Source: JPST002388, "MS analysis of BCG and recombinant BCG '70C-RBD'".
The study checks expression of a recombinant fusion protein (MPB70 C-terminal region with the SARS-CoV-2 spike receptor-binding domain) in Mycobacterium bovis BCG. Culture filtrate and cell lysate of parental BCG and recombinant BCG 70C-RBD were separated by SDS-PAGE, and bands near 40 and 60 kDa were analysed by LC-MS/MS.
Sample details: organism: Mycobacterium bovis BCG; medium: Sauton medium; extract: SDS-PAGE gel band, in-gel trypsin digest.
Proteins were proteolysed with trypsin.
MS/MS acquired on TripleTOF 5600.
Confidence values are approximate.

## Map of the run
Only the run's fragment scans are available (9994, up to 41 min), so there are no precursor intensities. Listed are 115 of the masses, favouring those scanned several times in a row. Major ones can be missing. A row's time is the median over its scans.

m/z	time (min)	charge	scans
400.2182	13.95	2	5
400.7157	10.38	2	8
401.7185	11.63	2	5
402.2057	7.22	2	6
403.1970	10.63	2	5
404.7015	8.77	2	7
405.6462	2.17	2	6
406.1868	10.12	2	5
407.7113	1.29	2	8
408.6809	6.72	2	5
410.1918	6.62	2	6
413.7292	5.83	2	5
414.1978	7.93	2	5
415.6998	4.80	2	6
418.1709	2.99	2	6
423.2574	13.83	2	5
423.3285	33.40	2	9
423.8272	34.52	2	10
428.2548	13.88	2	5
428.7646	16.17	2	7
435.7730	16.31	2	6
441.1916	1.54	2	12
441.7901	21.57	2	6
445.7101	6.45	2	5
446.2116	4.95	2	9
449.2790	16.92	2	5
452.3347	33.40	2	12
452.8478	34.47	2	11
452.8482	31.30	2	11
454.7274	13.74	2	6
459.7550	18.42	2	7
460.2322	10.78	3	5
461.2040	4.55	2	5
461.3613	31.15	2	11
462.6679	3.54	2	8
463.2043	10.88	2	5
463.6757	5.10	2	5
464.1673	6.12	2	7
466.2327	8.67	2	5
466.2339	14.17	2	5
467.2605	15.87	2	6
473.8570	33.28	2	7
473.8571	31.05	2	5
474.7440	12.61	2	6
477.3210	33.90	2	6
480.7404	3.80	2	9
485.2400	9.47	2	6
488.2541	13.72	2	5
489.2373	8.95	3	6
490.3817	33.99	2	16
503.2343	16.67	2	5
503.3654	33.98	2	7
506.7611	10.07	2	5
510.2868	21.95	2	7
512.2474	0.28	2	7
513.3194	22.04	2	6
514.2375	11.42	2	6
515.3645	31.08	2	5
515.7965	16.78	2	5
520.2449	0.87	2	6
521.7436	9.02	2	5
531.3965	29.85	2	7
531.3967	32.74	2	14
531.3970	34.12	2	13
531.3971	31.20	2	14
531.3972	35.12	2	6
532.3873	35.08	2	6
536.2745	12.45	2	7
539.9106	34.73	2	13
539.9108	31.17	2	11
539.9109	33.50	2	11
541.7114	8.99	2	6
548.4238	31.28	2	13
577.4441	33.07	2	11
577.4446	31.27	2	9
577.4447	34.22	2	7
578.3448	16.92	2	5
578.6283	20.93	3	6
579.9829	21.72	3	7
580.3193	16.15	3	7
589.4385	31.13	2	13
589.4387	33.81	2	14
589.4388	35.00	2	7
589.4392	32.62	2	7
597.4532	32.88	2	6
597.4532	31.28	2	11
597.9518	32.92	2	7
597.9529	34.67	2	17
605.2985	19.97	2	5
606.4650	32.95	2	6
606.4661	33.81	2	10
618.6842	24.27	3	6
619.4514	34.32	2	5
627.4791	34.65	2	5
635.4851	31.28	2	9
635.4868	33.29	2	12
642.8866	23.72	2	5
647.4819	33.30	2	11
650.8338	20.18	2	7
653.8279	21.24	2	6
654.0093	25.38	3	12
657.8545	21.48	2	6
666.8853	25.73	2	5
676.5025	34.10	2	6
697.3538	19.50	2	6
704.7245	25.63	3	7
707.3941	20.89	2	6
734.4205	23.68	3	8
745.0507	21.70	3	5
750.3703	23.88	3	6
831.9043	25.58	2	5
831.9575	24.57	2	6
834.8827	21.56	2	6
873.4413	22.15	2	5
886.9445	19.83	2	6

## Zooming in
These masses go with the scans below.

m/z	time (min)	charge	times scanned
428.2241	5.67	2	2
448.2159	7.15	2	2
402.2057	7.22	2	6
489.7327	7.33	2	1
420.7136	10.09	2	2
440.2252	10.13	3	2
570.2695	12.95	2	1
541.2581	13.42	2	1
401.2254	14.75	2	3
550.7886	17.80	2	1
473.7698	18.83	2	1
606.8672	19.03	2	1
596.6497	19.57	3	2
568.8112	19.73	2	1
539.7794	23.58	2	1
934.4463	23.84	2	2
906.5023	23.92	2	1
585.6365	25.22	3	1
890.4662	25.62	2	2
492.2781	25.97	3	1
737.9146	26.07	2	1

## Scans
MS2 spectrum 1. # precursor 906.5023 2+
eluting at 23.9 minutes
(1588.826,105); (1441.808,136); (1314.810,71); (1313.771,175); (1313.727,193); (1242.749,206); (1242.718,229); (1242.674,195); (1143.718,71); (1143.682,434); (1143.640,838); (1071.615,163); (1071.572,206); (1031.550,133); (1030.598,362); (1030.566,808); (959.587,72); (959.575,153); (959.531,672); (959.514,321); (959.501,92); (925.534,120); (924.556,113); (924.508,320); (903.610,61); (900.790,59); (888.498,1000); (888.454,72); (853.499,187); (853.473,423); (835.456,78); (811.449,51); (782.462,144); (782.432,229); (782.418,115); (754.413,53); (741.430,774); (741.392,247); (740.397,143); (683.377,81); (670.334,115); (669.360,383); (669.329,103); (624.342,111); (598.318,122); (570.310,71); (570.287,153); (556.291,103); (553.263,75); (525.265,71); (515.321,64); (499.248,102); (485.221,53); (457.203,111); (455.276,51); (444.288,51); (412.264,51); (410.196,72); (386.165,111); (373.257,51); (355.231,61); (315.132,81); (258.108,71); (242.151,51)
Putative IDs:
  LAGEQAVLAAFPEAAVVR (confident, 99%)
Peak annotations:
242.151,b3
258.108,internal EQ
315.132,internal GEQ
355.231,internal AVLA
373.257,y3
386.165,internal AGEQ
444.288,y4
499.248,b5
515.321,y5
553.263,b6-NH3
570.287,b6
669.360,b7
741.430,y7
782.432,b8
835.456,b9-H2O
853.473,b9
888.498,y8
924.508,b10
959.531,y9
1030.566,y10
1071.572,b11
1143.640,y11
1242.718,y12
1313.771,y13
1441.808,y14

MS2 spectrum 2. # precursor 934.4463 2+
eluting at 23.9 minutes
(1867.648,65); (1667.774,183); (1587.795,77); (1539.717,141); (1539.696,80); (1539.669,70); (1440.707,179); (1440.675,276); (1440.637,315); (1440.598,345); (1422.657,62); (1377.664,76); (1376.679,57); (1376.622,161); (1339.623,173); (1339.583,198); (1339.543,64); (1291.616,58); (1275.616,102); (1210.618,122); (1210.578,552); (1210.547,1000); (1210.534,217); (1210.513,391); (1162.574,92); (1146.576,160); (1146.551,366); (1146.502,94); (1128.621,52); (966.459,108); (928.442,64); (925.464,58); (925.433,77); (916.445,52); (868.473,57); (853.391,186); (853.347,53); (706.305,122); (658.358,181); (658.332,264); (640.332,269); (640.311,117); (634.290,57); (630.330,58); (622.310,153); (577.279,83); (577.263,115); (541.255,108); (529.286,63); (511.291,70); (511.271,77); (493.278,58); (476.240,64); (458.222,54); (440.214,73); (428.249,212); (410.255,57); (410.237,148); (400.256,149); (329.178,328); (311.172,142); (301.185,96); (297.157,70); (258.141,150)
Putative IDs:
  SIGAVTEPM[+15.9949]LFEWTDR (confident, 99%)
Peak annotations:
258.141,b3
301.185,a4
311.172,b4-H2O
329.178,b4
400.256,a5
410.237,b5-H2O
428.249,b5
511.291,b6-H2O
529.286,b6
577.279,y4
634.290,internal PM[+15.9949]LFE
640.332,b7-H2O
658.332,b7
706.305,y5
853.391,y6
925.433,parent-H2O^2
966.459,y7
1146.551,y9-CH4SO
1162.574,b11
1210.547,y9
1291.616,b12
1339.583,y10
1376.622,y11-CH4SO
1422.657,y11-H2O
1440.637,y11
1539.717,y12
1667.774,y14

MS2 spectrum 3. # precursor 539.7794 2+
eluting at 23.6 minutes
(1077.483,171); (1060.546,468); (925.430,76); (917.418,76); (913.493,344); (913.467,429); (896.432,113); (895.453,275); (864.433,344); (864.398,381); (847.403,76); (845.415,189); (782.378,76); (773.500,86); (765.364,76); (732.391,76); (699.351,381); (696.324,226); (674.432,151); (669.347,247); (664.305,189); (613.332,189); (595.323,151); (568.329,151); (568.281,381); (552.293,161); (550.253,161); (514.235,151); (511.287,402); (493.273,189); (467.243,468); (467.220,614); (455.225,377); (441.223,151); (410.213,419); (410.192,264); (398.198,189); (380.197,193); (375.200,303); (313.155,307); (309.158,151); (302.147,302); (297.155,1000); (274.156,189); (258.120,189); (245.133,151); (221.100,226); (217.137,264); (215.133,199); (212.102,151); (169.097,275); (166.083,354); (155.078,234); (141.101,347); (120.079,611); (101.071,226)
Putative IDs:
  ITPAQTGPFF (confident, 99%)
Peak annotations:
101.071,imm Q
120.079,imm F
166.083,y1
215.133,b2
297.155,internal PAQ
302.147,internal GPF
313.155,y2
398.198,internal TPAQ
410.213,y3
455.225,internal PAQTG
467.220,y4
493.273,b5-H2O
511.287,b5
550.253,y5-H2O
568.281,y5
595.323,b6-NH3
669.347,b7
696.324,y6
847.403,y8-NH3
864.433,y8
895.453,b9-H2O
896.432,b9-NH3
913.467,b9

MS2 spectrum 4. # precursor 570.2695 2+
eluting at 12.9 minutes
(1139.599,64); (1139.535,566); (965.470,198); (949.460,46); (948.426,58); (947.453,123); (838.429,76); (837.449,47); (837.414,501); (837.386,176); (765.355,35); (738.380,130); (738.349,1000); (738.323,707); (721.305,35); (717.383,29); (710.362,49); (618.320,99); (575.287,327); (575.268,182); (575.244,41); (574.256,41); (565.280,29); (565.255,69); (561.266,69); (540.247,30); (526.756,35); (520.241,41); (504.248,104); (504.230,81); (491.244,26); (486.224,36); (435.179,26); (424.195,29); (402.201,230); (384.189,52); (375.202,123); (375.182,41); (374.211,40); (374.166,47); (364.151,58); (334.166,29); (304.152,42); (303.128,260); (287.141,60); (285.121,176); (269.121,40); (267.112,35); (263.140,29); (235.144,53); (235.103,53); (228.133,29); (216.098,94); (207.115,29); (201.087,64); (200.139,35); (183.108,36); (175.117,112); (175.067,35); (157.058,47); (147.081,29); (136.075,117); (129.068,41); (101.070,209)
Putative IDs:
  SSQVYAEAER (confident, 99%)
Peak annotations:
101.070,imm Q
136.075,imm Y
147.081,a2
157.058,b2-H2O
175.067,b2
175.117,y1
200.139,internal QV-CO
201.087,internal AE
216.098,internal SQ
228.133,internal QV
235.144,internal VY-CO
263.140,internal VY
285.121,b3-H2O
287.141,y2-NH3
303.128,b3
304.152,y2
364.151,internal YAE
375.202,y3
384.189,b4-H2O
402.201,b4
486.224,y4-H2O
504.248,y4
526.756,y9^2
561.266,parent-H2O^2
565.255,b5
575.287,y5
721.305,y6-NH3
738.349,y6
765.355,b7
837.414,y7
838.429,y7 iso1
947.453,y8-H2O
948.426,b9-NH3
965.470,y8
1139.535,parent

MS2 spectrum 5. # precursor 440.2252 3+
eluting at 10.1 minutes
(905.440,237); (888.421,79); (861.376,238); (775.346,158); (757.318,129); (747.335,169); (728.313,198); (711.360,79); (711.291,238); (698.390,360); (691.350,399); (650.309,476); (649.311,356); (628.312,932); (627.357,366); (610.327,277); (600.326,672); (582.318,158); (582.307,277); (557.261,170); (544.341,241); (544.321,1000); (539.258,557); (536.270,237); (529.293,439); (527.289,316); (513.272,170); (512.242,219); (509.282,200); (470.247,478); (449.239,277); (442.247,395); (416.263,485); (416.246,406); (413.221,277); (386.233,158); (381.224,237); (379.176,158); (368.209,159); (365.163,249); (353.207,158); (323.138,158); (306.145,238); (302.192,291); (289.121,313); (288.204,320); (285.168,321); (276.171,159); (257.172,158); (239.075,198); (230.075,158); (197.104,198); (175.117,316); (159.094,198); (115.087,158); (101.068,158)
Putative IDs:
  RGAQGSAM[+15.9949]QQLR (confident, 99%)
Peak annotations:
101.068,imm Q
175.117,y1
197.104,b2-NH3
257.172,a3
285.168,b3
288.204,y2
306.145,b7-NH3^2
379.176,b8-H2O^2
413.221,b4
416.263,y3
442.247,a5
470.247,b5
527.289,y4-NH3
539.258,b6-H2O
544.321,y4
557.261,b6
600.326,a7
627.357,y5-CH4SO
628.312,b7
691.350,y5
698.390,y6-CH4SO
757.318,b8-H2O
775.346,b8
888.421,y8-H2O

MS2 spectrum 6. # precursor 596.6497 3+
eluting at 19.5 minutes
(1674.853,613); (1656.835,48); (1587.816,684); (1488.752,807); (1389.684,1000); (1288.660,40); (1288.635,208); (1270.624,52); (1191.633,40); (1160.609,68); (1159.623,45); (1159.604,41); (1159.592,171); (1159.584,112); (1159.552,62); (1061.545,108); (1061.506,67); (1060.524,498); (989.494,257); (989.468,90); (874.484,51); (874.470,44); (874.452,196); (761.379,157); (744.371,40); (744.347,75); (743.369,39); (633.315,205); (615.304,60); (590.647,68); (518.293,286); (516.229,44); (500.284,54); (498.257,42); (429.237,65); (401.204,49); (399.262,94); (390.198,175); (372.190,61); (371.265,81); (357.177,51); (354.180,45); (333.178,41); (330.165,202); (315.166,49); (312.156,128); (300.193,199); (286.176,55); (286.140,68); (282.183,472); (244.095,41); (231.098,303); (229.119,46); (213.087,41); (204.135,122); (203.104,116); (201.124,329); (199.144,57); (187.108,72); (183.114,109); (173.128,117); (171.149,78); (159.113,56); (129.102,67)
Putative IDs:
  LSVVTEVADIQDKGEGK (confident, 99%)
Peak annotations:
129.102,y1-H2O
171.149,internal VV-CO
173.128,a2
183.114,b2-H2O
187.108,y2-NH3
199.144,internal VV
201.124,b2
203.104,internal TE-CO
204.135,y2
213.087,internal TE-H2O
229.119,internal EV
231.098,internal TE
244.095,internal QD
282.183,b3-H2O
286.140,internal VAD
286.176,internal SVV
300.193,b3
312.156,internal VTE-H2O
315.166,y3-H2O
330.165,internal VTE
333.178,y3
357.177,internal DIQ
371.265,a4
372.190,y4-H2O
390.198,y4
399.262,b4
401.204,internal TEVA
429.237,internal VVTE
500.284,y5-H2O
518.293,y5
590.647,parent-H2O^3
615.304,y6-H2O
633.315,y6
743.369,y7-H2O
744.347,y7-NH3
761.379,y7
874.470,y8
989.494,y9
1060.524,y10
1061.545,y10 iso1
1159.592,y11
1160.609,y11 iso1
1288.635,y12
1389.684,y13
1488.752,y14
1587.816,y15
1656.835,y16-H2O
1674.853,y16

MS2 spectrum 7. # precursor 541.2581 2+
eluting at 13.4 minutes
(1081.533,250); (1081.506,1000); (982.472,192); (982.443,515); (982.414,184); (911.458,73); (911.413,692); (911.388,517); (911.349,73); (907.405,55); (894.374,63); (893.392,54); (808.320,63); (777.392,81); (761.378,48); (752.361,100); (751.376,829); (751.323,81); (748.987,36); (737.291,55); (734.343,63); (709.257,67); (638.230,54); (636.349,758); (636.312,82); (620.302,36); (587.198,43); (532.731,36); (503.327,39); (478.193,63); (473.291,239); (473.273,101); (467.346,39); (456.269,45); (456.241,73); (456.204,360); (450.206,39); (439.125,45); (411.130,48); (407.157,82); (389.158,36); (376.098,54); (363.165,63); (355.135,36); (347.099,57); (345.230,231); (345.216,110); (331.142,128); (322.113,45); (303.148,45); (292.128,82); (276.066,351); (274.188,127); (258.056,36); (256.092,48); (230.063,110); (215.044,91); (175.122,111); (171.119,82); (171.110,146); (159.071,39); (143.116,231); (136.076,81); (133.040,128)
Putative IDs:
  VAC[+57.0215]DYQAVR (confident, 99%)
Peak annotations:
133.040,imm C(cam)
136.076,imm Y
143.116,a2
171.110,b2
175.122,y1
274.188,y2
276.066,internal C[+57.0215]D
292.128,internal YQ
303.148,a3
331.142,b3
345.230,y3
347.099,internal AC[+57.0215]D
363.165,internal YQA
407.157,internal DYQ
439.125,internal C[+57.0215]DY
456.204,y7^2
456.269,y4-NH3
473.291,y4
478.193,internal DYQA
532.731,parent-NH3^2
636.349,y5
734.343,y6-NH3
737.291,b6
751.376,y6
808.320,b7
893.392,y7-H2O
894.374,y7-NH3
907.405,b8
911.413,y7
982.443,y8
1081.506,parent

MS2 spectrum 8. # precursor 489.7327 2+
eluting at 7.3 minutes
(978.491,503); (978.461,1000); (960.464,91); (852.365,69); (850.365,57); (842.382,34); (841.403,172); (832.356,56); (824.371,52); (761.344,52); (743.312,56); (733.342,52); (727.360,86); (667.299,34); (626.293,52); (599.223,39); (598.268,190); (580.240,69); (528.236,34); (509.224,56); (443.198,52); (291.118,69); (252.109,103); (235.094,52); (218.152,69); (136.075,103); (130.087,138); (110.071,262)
Putative IDs:
  HNTSSAYAK (confident, 99%)
Peak annotations:
110.071,imm H
130.087,y1-NH3
136.075,imm Y
218.152,y2
252.109,b2
291.118,b6-NH3^2
509.224,b5-H2O
580.240,b6-H2O
598.268,b6
626.293,y6
727.360,y7
743.312,b7-H2O
761.344,b7
824.371,y8-NH3
832.356,b8
841.403,y8
978.461,parent

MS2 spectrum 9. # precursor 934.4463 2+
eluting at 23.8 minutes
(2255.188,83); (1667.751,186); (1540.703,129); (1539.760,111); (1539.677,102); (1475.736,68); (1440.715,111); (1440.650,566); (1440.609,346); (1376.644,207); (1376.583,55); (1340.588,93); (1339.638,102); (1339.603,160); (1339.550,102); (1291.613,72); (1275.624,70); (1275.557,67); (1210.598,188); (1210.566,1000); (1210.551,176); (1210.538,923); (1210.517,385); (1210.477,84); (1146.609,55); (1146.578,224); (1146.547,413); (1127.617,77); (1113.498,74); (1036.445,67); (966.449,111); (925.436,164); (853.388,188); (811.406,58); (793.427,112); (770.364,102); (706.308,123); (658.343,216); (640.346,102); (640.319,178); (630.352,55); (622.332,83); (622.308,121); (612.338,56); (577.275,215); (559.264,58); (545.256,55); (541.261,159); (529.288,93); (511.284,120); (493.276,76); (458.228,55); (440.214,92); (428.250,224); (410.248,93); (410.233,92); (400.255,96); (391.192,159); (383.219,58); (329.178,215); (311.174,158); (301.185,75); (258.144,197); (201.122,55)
Same precursor as scan 2 and at about the same time. Recurring here: scan 2's y4, y5, y6, y7, y9, y10, y11 and y14.
Putative IDs:
  SIGAVTEPM[+15.9949]LFEWTDR (confident, 99%)
Peak annotations:
201.122,b2
258.144,b3
301.185,a4
311.174,b4-H2O
329.178,b4
391.192,y3
400.255,a5
410.233,b5-H2O
428.250,b5
511.284,b6-H2O
529.288,b6
559.264,y4-H2O
577.275,y4
630.352,a7
640.319,b7-H2O
658.343,b7
706.308,y5
770.364,y12^2
853.388,y6
925.436,parent-H2O^2
966.449,y7
1113.498,y8
1146.547,y9-CH4SO
1210.551,y9
1291.613,b12
1339.603,y10
1340.588,y10 iso1
1376.644,y11-CH4SO
1440.650,y11
1539.677,y12
1540.703,y12 iso1
1667.751,y14

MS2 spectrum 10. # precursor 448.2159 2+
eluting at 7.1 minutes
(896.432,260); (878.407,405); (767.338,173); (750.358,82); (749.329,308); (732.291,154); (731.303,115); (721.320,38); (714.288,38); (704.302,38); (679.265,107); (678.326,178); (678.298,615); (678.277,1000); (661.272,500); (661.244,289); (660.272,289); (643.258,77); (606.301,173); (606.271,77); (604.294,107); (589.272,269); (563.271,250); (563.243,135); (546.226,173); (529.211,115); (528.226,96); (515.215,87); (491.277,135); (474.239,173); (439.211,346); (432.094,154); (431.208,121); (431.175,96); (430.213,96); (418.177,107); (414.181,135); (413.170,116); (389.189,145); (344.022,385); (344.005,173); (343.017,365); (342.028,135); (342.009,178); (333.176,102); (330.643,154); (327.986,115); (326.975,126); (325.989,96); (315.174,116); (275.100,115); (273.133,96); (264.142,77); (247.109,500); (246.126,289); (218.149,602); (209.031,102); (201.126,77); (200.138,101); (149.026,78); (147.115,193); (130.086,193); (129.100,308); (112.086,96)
Putative IDs:
  QYRDDAK (confident, 99%)
Peak annotations:
112.086,imm R-NH3
129.100,y1-H2O
130.086,y1-NH3
147.115,y1
200.138,y2-H2O
201.126,y2-NH3
218.149,y2
264.142,a2
273.133,b4-H2O^2
275.100,b2-NH3
315.174,y3-H2O
330.643,b5-H2O^2
333.176,y3
430.213,b3-H2O
431.175,y4-NH3
431.208,b3-NH3
439.211,parent-H2O^2
546.226,b4-NH3
563.271,b4
604.294,y5
660.272,b5-H2O
661.244,b5-NH3
678.277,b5
721.320,a6
731.303,b6-H2O
732.291,b6-NH3
749.329,b6
750.358,y6-NH3
767.338,y6

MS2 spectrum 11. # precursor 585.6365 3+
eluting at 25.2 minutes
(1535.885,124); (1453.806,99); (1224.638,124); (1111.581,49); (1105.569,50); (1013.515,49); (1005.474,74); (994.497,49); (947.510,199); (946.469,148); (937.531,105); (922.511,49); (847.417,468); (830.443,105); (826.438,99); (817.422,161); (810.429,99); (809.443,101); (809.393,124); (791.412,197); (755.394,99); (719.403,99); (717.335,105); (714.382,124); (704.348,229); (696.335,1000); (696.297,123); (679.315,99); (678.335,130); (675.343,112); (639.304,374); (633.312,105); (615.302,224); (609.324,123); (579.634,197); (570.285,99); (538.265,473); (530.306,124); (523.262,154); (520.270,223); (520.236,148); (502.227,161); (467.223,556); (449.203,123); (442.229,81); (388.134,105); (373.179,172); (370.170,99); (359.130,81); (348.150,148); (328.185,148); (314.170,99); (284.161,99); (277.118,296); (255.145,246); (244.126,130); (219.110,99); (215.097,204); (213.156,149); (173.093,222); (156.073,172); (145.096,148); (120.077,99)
Putative IDs:
  TAAFEIVDVLGTAPDVH (confident, 99%)
Peak annotations:
120.077,imm F
145.096,a2
156.073,y1
173.093,b2
213.156,internal IV
215.097,internal VD
219.110,internal AF
244.126,b3
255.145,y2
277.118,internal FE
314.170,internal VDV
328.185,internal IVD
348.150,internal AFE
370.170,y3
373.179,b4-H2O
449.203,y4-H2O
467.223,y4
502.227,b5-H2O
520.236,b5
538.265,y5
579.634,parent-H2O^3
609.324,y12-H2O^2
615.302,b6-H2O
633.312,b6
639.304,y6
678.335,y7-H2O
696.335,y7
714.382,b7-H2O
791.412,y8-H2O
809.393,y8
847.417,b8
946.469,b9
1005.474,y10-H2O

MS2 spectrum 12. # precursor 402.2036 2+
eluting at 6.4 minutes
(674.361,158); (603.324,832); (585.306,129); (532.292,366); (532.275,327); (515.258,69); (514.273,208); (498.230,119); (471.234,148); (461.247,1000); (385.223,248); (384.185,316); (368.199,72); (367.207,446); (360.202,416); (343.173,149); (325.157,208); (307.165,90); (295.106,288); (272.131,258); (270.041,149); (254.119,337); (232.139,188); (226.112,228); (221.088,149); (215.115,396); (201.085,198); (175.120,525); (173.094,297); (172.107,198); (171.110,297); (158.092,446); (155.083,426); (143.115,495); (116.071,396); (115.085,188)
Putative IDs:
  EAAATANR (confident, 99%)
Peak annotations:
158.092,y1-NH3
173.094,a2
175.120,y1
201.085,b2
254.119,b3-H2O
272.131,b3
325.157,b4-H2O
343.173,b4
360.202,y3
461.247,y4
514.273,y5-H2O
515.258,b6
532.292,y5
585.306,y6-H2O
603.324,y6
674.361,y7

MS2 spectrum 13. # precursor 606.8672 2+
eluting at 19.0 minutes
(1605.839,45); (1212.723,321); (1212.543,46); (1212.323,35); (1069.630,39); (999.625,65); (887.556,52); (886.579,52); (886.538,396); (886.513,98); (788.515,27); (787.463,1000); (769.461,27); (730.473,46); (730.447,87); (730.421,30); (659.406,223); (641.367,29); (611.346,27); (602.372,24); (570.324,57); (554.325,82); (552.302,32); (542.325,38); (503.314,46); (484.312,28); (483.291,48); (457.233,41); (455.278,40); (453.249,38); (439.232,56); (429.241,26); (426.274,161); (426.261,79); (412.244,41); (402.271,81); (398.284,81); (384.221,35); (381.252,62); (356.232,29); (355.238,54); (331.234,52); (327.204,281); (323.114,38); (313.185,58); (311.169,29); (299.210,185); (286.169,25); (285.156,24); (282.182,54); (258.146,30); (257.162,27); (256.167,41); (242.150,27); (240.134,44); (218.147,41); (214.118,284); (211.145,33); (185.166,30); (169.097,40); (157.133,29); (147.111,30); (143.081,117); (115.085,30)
Putative IDs:
  AAALVGAGVTALAK (confident, 99%)
Peak annotations:
115.085,a2
143.081,b2
147.111,y1
214.118,b3
218.147,y2
240.134,internal GVT-H2O
256.167,internal AAL
258.146,internal GVT
285.156,internal VGAG
299.210,a4
327.204,b4
331.234,y3
355.238,internal AALV
402.271,y4
426.274,b5
483.291,b6
503.314,y5
554.325,b7
602.372,y6
611.346,b8
659.406,y7
730.447,y8
769.461,y9-H2O
787.463,y9
886.538,y10
887.556,y10 iso1
999.625,y11
1212.723,parent

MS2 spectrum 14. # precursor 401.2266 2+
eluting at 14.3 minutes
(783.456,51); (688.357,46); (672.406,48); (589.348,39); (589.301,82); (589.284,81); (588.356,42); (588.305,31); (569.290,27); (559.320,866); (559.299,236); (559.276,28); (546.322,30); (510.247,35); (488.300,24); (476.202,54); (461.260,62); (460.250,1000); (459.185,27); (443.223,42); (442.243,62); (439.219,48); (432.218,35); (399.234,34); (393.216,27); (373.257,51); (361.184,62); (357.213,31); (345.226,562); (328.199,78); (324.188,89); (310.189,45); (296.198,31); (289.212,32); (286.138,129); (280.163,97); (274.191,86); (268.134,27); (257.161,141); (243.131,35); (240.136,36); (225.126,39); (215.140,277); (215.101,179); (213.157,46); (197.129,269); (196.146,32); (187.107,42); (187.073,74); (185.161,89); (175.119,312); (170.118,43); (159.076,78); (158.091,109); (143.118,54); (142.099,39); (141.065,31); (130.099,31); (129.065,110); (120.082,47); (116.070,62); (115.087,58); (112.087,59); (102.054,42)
Putative IDs:
  EIVDAVR (fairly confident, 90%)
  ELVDAVR (doubtful, 10%)
I/L variants: identical fragment masses.
Peak annotations, taking the likeliest candidate:
102.054,a1
112.087,imm R-NH3
158.091,y1-NH3
159.076,internal DA-CO
175.119,y1
187.073,internal DA
187.107,internal VD-CO
213.157,internal IV
215.101,internal VD
215.140,a2
225.126,b2-H2O
243.131,b2
257.161,y2-NH3
274.191,y2
280.163,y5^2
286.138,internal VDA
324.188,b3-H2O
328.199,y3-NH3
345.226,y3
439.219,b4-H2O
442.243,y4-H2O
443.223,y4-NH3
460.250,y4
461.260,y4 iso1
510.247,b5-H2O
559.320,y5
672.406,y6

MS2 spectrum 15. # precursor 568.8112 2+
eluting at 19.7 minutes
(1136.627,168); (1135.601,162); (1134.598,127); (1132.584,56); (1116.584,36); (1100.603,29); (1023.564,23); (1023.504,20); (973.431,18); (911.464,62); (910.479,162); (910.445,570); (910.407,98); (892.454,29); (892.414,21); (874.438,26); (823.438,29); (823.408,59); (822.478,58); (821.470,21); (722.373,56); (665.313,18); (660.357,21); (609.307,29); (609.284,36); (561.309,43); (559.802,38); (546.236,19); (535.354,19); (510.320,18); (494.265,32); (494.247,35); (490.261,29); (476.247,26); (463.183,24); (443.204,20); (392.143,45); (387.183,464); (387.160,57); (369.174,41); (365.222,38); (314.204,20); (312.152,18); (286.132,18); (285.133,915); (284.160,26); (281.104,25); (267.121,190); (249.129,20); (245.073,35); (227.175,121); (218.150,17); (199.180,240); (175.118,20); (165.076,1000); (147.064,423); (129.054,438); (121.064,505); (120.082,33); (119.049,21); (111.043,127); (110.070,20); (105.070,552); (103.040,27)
Putative IDs:
  LISTIDEFAK (confident, 99%)
Peak annotations:
120.082,imm F
199.180,a2
218.150,y2
227.175,b2
314.204,b3
365.222,y3
476.247,y4-H2O
494.265,y4
510.320,b5-H2O
559.802,parent-H2O^2
609.284,y5
722.373,y6
823.408,y7
892.454,y8-H2O
910.445,y8
1023.564,y9
1136.627,parent

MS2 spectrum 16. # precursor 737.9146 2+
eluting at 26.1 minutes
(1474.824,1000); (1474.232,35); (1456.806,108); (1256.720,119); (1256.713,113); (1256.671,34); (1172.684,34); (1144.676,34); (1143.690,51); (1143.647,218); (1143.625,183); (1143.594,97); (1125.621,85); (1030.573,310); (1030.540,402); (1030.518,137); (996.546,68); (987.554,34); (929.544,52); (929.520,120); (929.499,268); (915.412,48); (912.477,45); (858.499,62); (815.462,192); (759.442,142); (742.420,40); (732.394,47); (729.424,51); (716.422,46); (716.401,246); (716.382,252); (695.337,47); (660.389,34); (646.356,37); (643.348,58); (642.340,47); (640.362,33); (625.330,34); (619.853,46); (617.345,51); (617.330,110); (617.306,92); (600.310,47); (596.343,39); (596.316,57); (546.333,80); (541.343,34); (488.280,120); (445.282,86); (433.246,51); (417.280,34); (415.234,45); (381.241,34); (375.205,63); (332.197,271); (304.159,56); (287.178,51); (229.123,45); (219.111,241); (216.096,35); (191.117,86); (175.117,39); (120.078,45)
Putative IDs:
  AFLLTNVVELAER (confident, 99%)
Peak annotations:
120.078,imm F
175.117,y1
191.117,a2
216.096,internal TN
219.111,b2
304.159,y2
332.197,b3
375.205,y3
417.280,a4
445.282,b4
488.280,y4
546.333,b5
600.310,y5-NH3
617.330,y5
619.853,y11-H2O^2
642.340,b6-H2O
643.348,b6-NH3
660.389,b6
716.401,y6
729.424,parent-NH3^2
742.420,b7-NH3
759.442,b7
815.462,y7
858.499,b8
912.477,y8-NH3
929.499,y8
987.554,b9
1030.540,y9
1125.621,y10-H2O
1143.647,y10
1256.720,y11
1474.824,parent

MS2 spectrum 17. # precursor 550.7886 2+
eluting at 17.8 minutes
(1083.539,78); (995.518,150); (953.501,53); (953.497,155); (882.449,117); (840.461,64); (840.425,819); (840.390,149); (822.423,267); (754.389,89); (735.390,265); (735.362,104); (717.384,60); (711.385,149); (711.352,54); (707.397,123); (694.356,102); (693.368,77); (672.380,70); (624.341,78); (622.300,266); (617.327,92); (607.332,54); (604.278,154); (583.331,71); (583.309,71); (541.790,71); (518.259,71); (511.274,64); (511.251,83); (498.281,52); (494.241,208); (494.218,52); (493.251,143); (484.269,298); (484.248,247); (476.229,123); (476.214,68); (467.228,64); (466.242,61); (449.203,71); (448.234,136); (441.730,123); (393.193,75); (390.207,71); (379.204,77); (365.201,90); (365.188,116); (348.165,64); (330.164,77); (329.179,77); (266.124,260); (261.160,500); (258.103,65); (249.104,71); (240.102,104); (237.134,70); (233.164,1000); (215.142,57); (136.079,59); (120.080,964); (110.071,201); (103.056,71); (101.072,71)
Putative IDs:
  FLEQVHQLS (confident, 99%)
Peak annotations:
101.072,imm Q
110.071,imm H
120.080,imm F
233.164,a2
237.134,internal VH
261.160,b2
266.124,internal HQ
329.179,y3-H2O
330.164,y3-NH3
365.188,internal QVH
379.204,internal HQL
390.207,b3
441.730,b7^2
466.242,y4-H2O
467.228,y4-NH3
484.248,y4
493.251,internal QVHQ
494.241,internal EQVH
498.281,b8^2
518.259,b4
541.790,parent-H2O^2
583.309,y5
617.327,b5
693.368,y6-H2O
694.356,y6-NH3
711.385,y6
754.389,b6
822.423,y7-H2O
840.425,y7
882.449,b7
953.501,y8
995.518,b8

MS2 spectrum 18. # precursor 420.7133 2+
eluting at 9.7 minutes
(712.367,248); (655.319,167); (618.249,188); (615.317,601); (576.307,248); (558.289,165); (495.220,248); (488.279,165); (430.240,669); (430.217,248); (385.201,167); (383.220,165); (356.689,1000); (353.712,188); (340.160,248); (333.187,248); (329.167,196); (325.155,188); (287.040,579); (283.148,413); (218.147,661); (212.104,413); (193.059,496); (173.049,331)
Putative IDs:
  AGPGGAPDAK (confident, 99%)
Peak annotations:
212.104,internal GPG
218.147,y2
283.148,b4
333.187,y3
340.160,b5
356.689,y8^2
385.201,y9^2
430.240,y4
495.220,internal PGGAPD
558.289,y6
615.317,y7
712.367,y8

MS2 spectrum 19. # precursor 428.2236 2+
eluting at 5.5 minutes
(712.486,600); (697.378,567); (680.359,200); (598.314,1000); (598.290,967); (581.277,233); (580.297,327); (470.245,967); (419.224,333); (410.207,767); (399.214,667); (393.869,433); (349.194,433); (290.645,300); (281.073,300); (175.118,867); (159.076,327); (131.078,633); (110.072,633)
Putative IDs:
  SAVQASHR (confident, 99%)
Peak annotations:
110.072,imm H
131.078,a2
159.076,b2
175.118,y1
290.645,y5-H2O^2
349.194,y6^2
399.214,y3
419.224,parent-H2O^2
470.245,y4
580.297,y5-H2O
581.277,y5-NH3
598.314,y5
680.359,y6-NH3
697.378,y6

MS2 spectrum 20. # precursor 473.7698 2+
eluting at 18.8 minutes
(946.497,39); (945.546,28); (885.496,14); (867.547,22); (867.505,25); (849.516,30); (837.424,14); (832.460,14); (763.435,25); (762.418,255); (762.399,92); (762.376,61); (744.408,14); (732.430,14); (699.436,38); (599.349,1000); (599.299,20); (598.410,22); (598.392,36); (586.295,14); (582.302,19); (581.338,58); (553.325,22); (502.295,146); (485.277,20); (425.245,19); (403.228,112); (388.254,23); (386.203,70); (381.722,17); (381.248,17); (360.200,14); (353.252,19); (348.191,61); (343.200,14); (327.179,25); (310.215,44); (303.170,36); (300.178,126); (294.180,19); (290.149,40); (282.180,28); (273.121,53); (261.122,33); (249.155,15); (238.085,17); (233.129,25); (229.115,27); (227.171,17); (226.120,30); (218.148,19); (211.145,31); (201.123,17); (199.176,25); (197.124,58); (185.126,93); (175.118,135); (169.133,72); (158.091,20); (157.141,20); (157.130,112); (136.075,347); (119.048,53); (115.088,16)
Putative IDs:
  ALYPVLDR (confident, 99%)
Peak annotations:
136.075,imm Y
157.130,a2
158.091,y1-NH3
169.133,internal PV-CO
175.118,y1
185.126,b2
197.124,internal PV
201.123,internal LD-CO
229.115,internal LD
233.129,internal YP-CO
261.122,internal YP
273.121,y2-NH3
290.149,y2
300.178,y5^2
310.215,internal PVL
348.191,b3
386.203,y3-NH3
403.228,y3
502.295,y4
581.338,y5-H2O
599.349,y5
744.408,y6-H2O
762.418,y6

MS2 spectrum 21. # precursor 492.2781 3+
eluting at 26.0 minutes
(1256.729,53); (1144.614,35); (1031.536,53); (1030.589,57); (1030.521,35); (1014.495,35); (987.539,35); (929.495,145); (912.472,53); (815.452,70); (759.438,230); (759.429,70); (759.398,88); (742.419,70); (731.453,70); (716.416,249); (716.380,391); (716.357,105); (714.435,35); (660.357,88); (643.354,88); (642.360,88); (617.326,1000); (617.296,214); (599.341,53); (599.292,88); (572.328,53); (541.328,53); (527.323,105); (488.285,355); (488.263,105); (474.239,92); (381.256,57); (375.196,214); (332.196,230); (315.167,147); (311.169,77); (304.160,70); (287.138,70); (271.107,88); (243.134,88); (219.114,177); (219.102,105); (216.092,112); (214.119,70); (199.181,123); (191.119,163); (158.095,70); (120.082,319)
Same neutral mass as scan 16, at another charge and at about the same time. Shared peaks include scan 16's y2, y3, y4, y5, y7, y8, y9 and y11.
Putative IDs:
  AFLLTNVVELAER (confident, 99%)
Peak annotations:
120.082,imm F
158.095,y1-NH3
191.119,a2
214.119,internal NV
219.114,b2
243.134,internal EL
287.138,y2-NH3
304.160,y2
315.167,internal TNV
332.196,b3
375.196,y3
488.285,y4
572.328,y10^2
599.292,y5-H2O
617.326,y5
642.360,b6-H2O
643.354,b6-NH3
660.357,b6
716.380,y6
742.419,b7-NH3
759.438,b7
815.452,y7
912.472,y8-NH3
929.495,y8
987.539,b9
1030.521,y9
1256.729,y11

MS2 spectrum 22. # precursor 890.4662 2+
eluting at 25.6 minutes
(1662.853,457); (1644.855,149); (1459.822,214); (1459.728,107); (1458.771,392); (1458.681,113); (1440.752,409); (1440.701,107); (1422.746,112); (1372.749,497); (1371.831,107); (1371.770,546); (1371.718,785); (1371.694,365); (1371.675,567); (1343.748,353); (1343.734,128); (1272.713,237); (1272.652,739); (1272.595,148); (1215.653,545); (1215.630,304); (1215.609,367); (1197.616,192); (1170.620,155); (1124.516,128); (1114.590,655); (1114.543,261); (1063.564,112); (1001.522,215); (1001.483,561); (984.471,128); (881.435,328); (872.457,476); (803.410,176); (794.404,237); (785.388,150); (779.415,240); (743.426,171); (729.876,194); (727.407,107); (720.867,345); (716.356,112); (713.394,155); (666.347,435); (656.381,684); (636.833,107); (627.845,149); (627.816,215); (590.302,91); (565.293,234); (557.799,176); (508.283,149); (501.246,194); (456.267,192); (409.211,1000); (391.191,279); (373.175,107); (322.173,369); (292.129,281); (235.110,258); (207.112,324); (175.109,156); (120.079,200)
Putative IDs:
  RLWTVSEELTGVSFGV (confident, 99%)
Peak annotations:
120.079,imm F
175.109,y2
207.112,internal SF-CO
235.110,internal SF
292.129,internal SFG
322.173,y3
391.191,y4-H2O
409.211,y4
456.267,b3
501.246,b8^2
508.283,y5
557.799,b9^2
565.293,y6
627.816,b11-H2O^2
636.833,b11^2
656.381,b5
666.347,y7
720.867,b13-H2O^2
729.876,b13^2
743.426,b6
779.415,y8
794.404,b14-H2O^2
803.410,b14^2
872.457,b7
881.435,parent-H2O^2
984.471,b8-NH3
1001.522,b8
1114.590,b9
1124.516,y11
1197.616,b10-H2O
1215.630,b10
1272.652,b11
1343.734,a12
1371.718,b12
1440.752,b13-H2O
1458.771,b13
1644.855,b15-H2O
1662.853,b15

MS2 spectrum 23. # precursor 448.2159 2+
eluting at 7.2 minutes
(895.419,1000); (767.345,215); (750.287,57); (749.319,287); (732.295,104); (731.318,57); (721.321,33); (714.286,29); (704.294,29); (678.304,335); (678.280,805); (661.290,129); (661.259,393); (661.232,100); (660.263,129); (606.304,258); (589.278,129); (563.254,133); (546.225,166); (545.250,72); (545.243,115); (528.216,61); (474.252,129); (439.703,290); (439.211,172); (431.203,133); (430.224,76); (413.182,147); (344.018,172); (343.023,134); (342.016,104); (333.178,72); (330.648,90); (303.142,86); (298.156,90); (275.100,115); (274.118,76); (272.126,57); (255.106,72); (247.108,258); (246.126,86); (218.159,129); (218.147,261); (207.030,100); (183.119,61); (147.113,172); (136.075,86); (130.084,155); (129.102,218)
The same precursor as scan 10 and at about the same time. The peaks in common include scan 10's b5, b6, y1, y2 and y3.
Putative IDs:
  QYRDDAK (confident, 99%)
Peak annotations:
129.102,y1-H2O
130.084,y1-NH3
136.075,imm Y
147.113,y1
218.147,y2
274.118,b2-H2O
275.100,b2-NH3
333.178,y3
430.224,b3-H2O
431.203,b3-NH3
439.211,parent-H2O^2
439.703,parent-NH3^2
545.250,b4-H2O
546.225,b4-NH3
563.254,b4
660.263,b5-H2O
661.259,b5-NH3
678.280,b5
721.321,a6
731.318,b6-H2O
732.295,b6-NH3
749.319,b6
895.419,parent

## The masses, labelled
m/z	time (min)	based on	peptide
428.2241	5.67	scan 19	SAVQASHR
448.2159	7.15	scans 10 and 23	QYRDDAK
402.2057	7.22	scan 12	EAAATANR
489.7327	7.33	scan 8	HNTSSAYAK
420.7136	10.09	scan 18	AGPGGAPDAK
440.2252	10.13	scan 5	RGAQGSAM[+15.9949]QQLR
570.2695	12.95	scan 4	SSQVYAEAER
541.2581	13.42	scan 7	VAC[+57.0215]DYQAVR
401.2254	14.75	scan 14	EIVDAVR
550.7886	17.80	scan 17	FLEQVHQLS
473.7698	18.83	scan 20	ALYPVLDR
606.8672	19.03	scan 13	AAALVGAGVTALAK
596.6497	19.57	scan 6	LSVVTEVADIQDKGEGK
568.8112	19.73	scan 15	LISTIDEFAK
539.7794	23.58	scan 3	ITPAQTGPFF
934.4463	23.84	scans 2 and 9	SIGAVTEPM[+15.9949]LFEWTDR
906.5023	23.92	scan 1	LAGEQAVLAAFPEAAVVR
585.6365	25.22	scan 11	TAAFEIVDVLGTAPDVH
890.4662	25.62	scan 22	RLWTVSEELTGVSFGV
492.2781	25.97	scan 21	AFLLTNVVELAER
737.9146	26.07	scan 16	AFLLTNVVELAER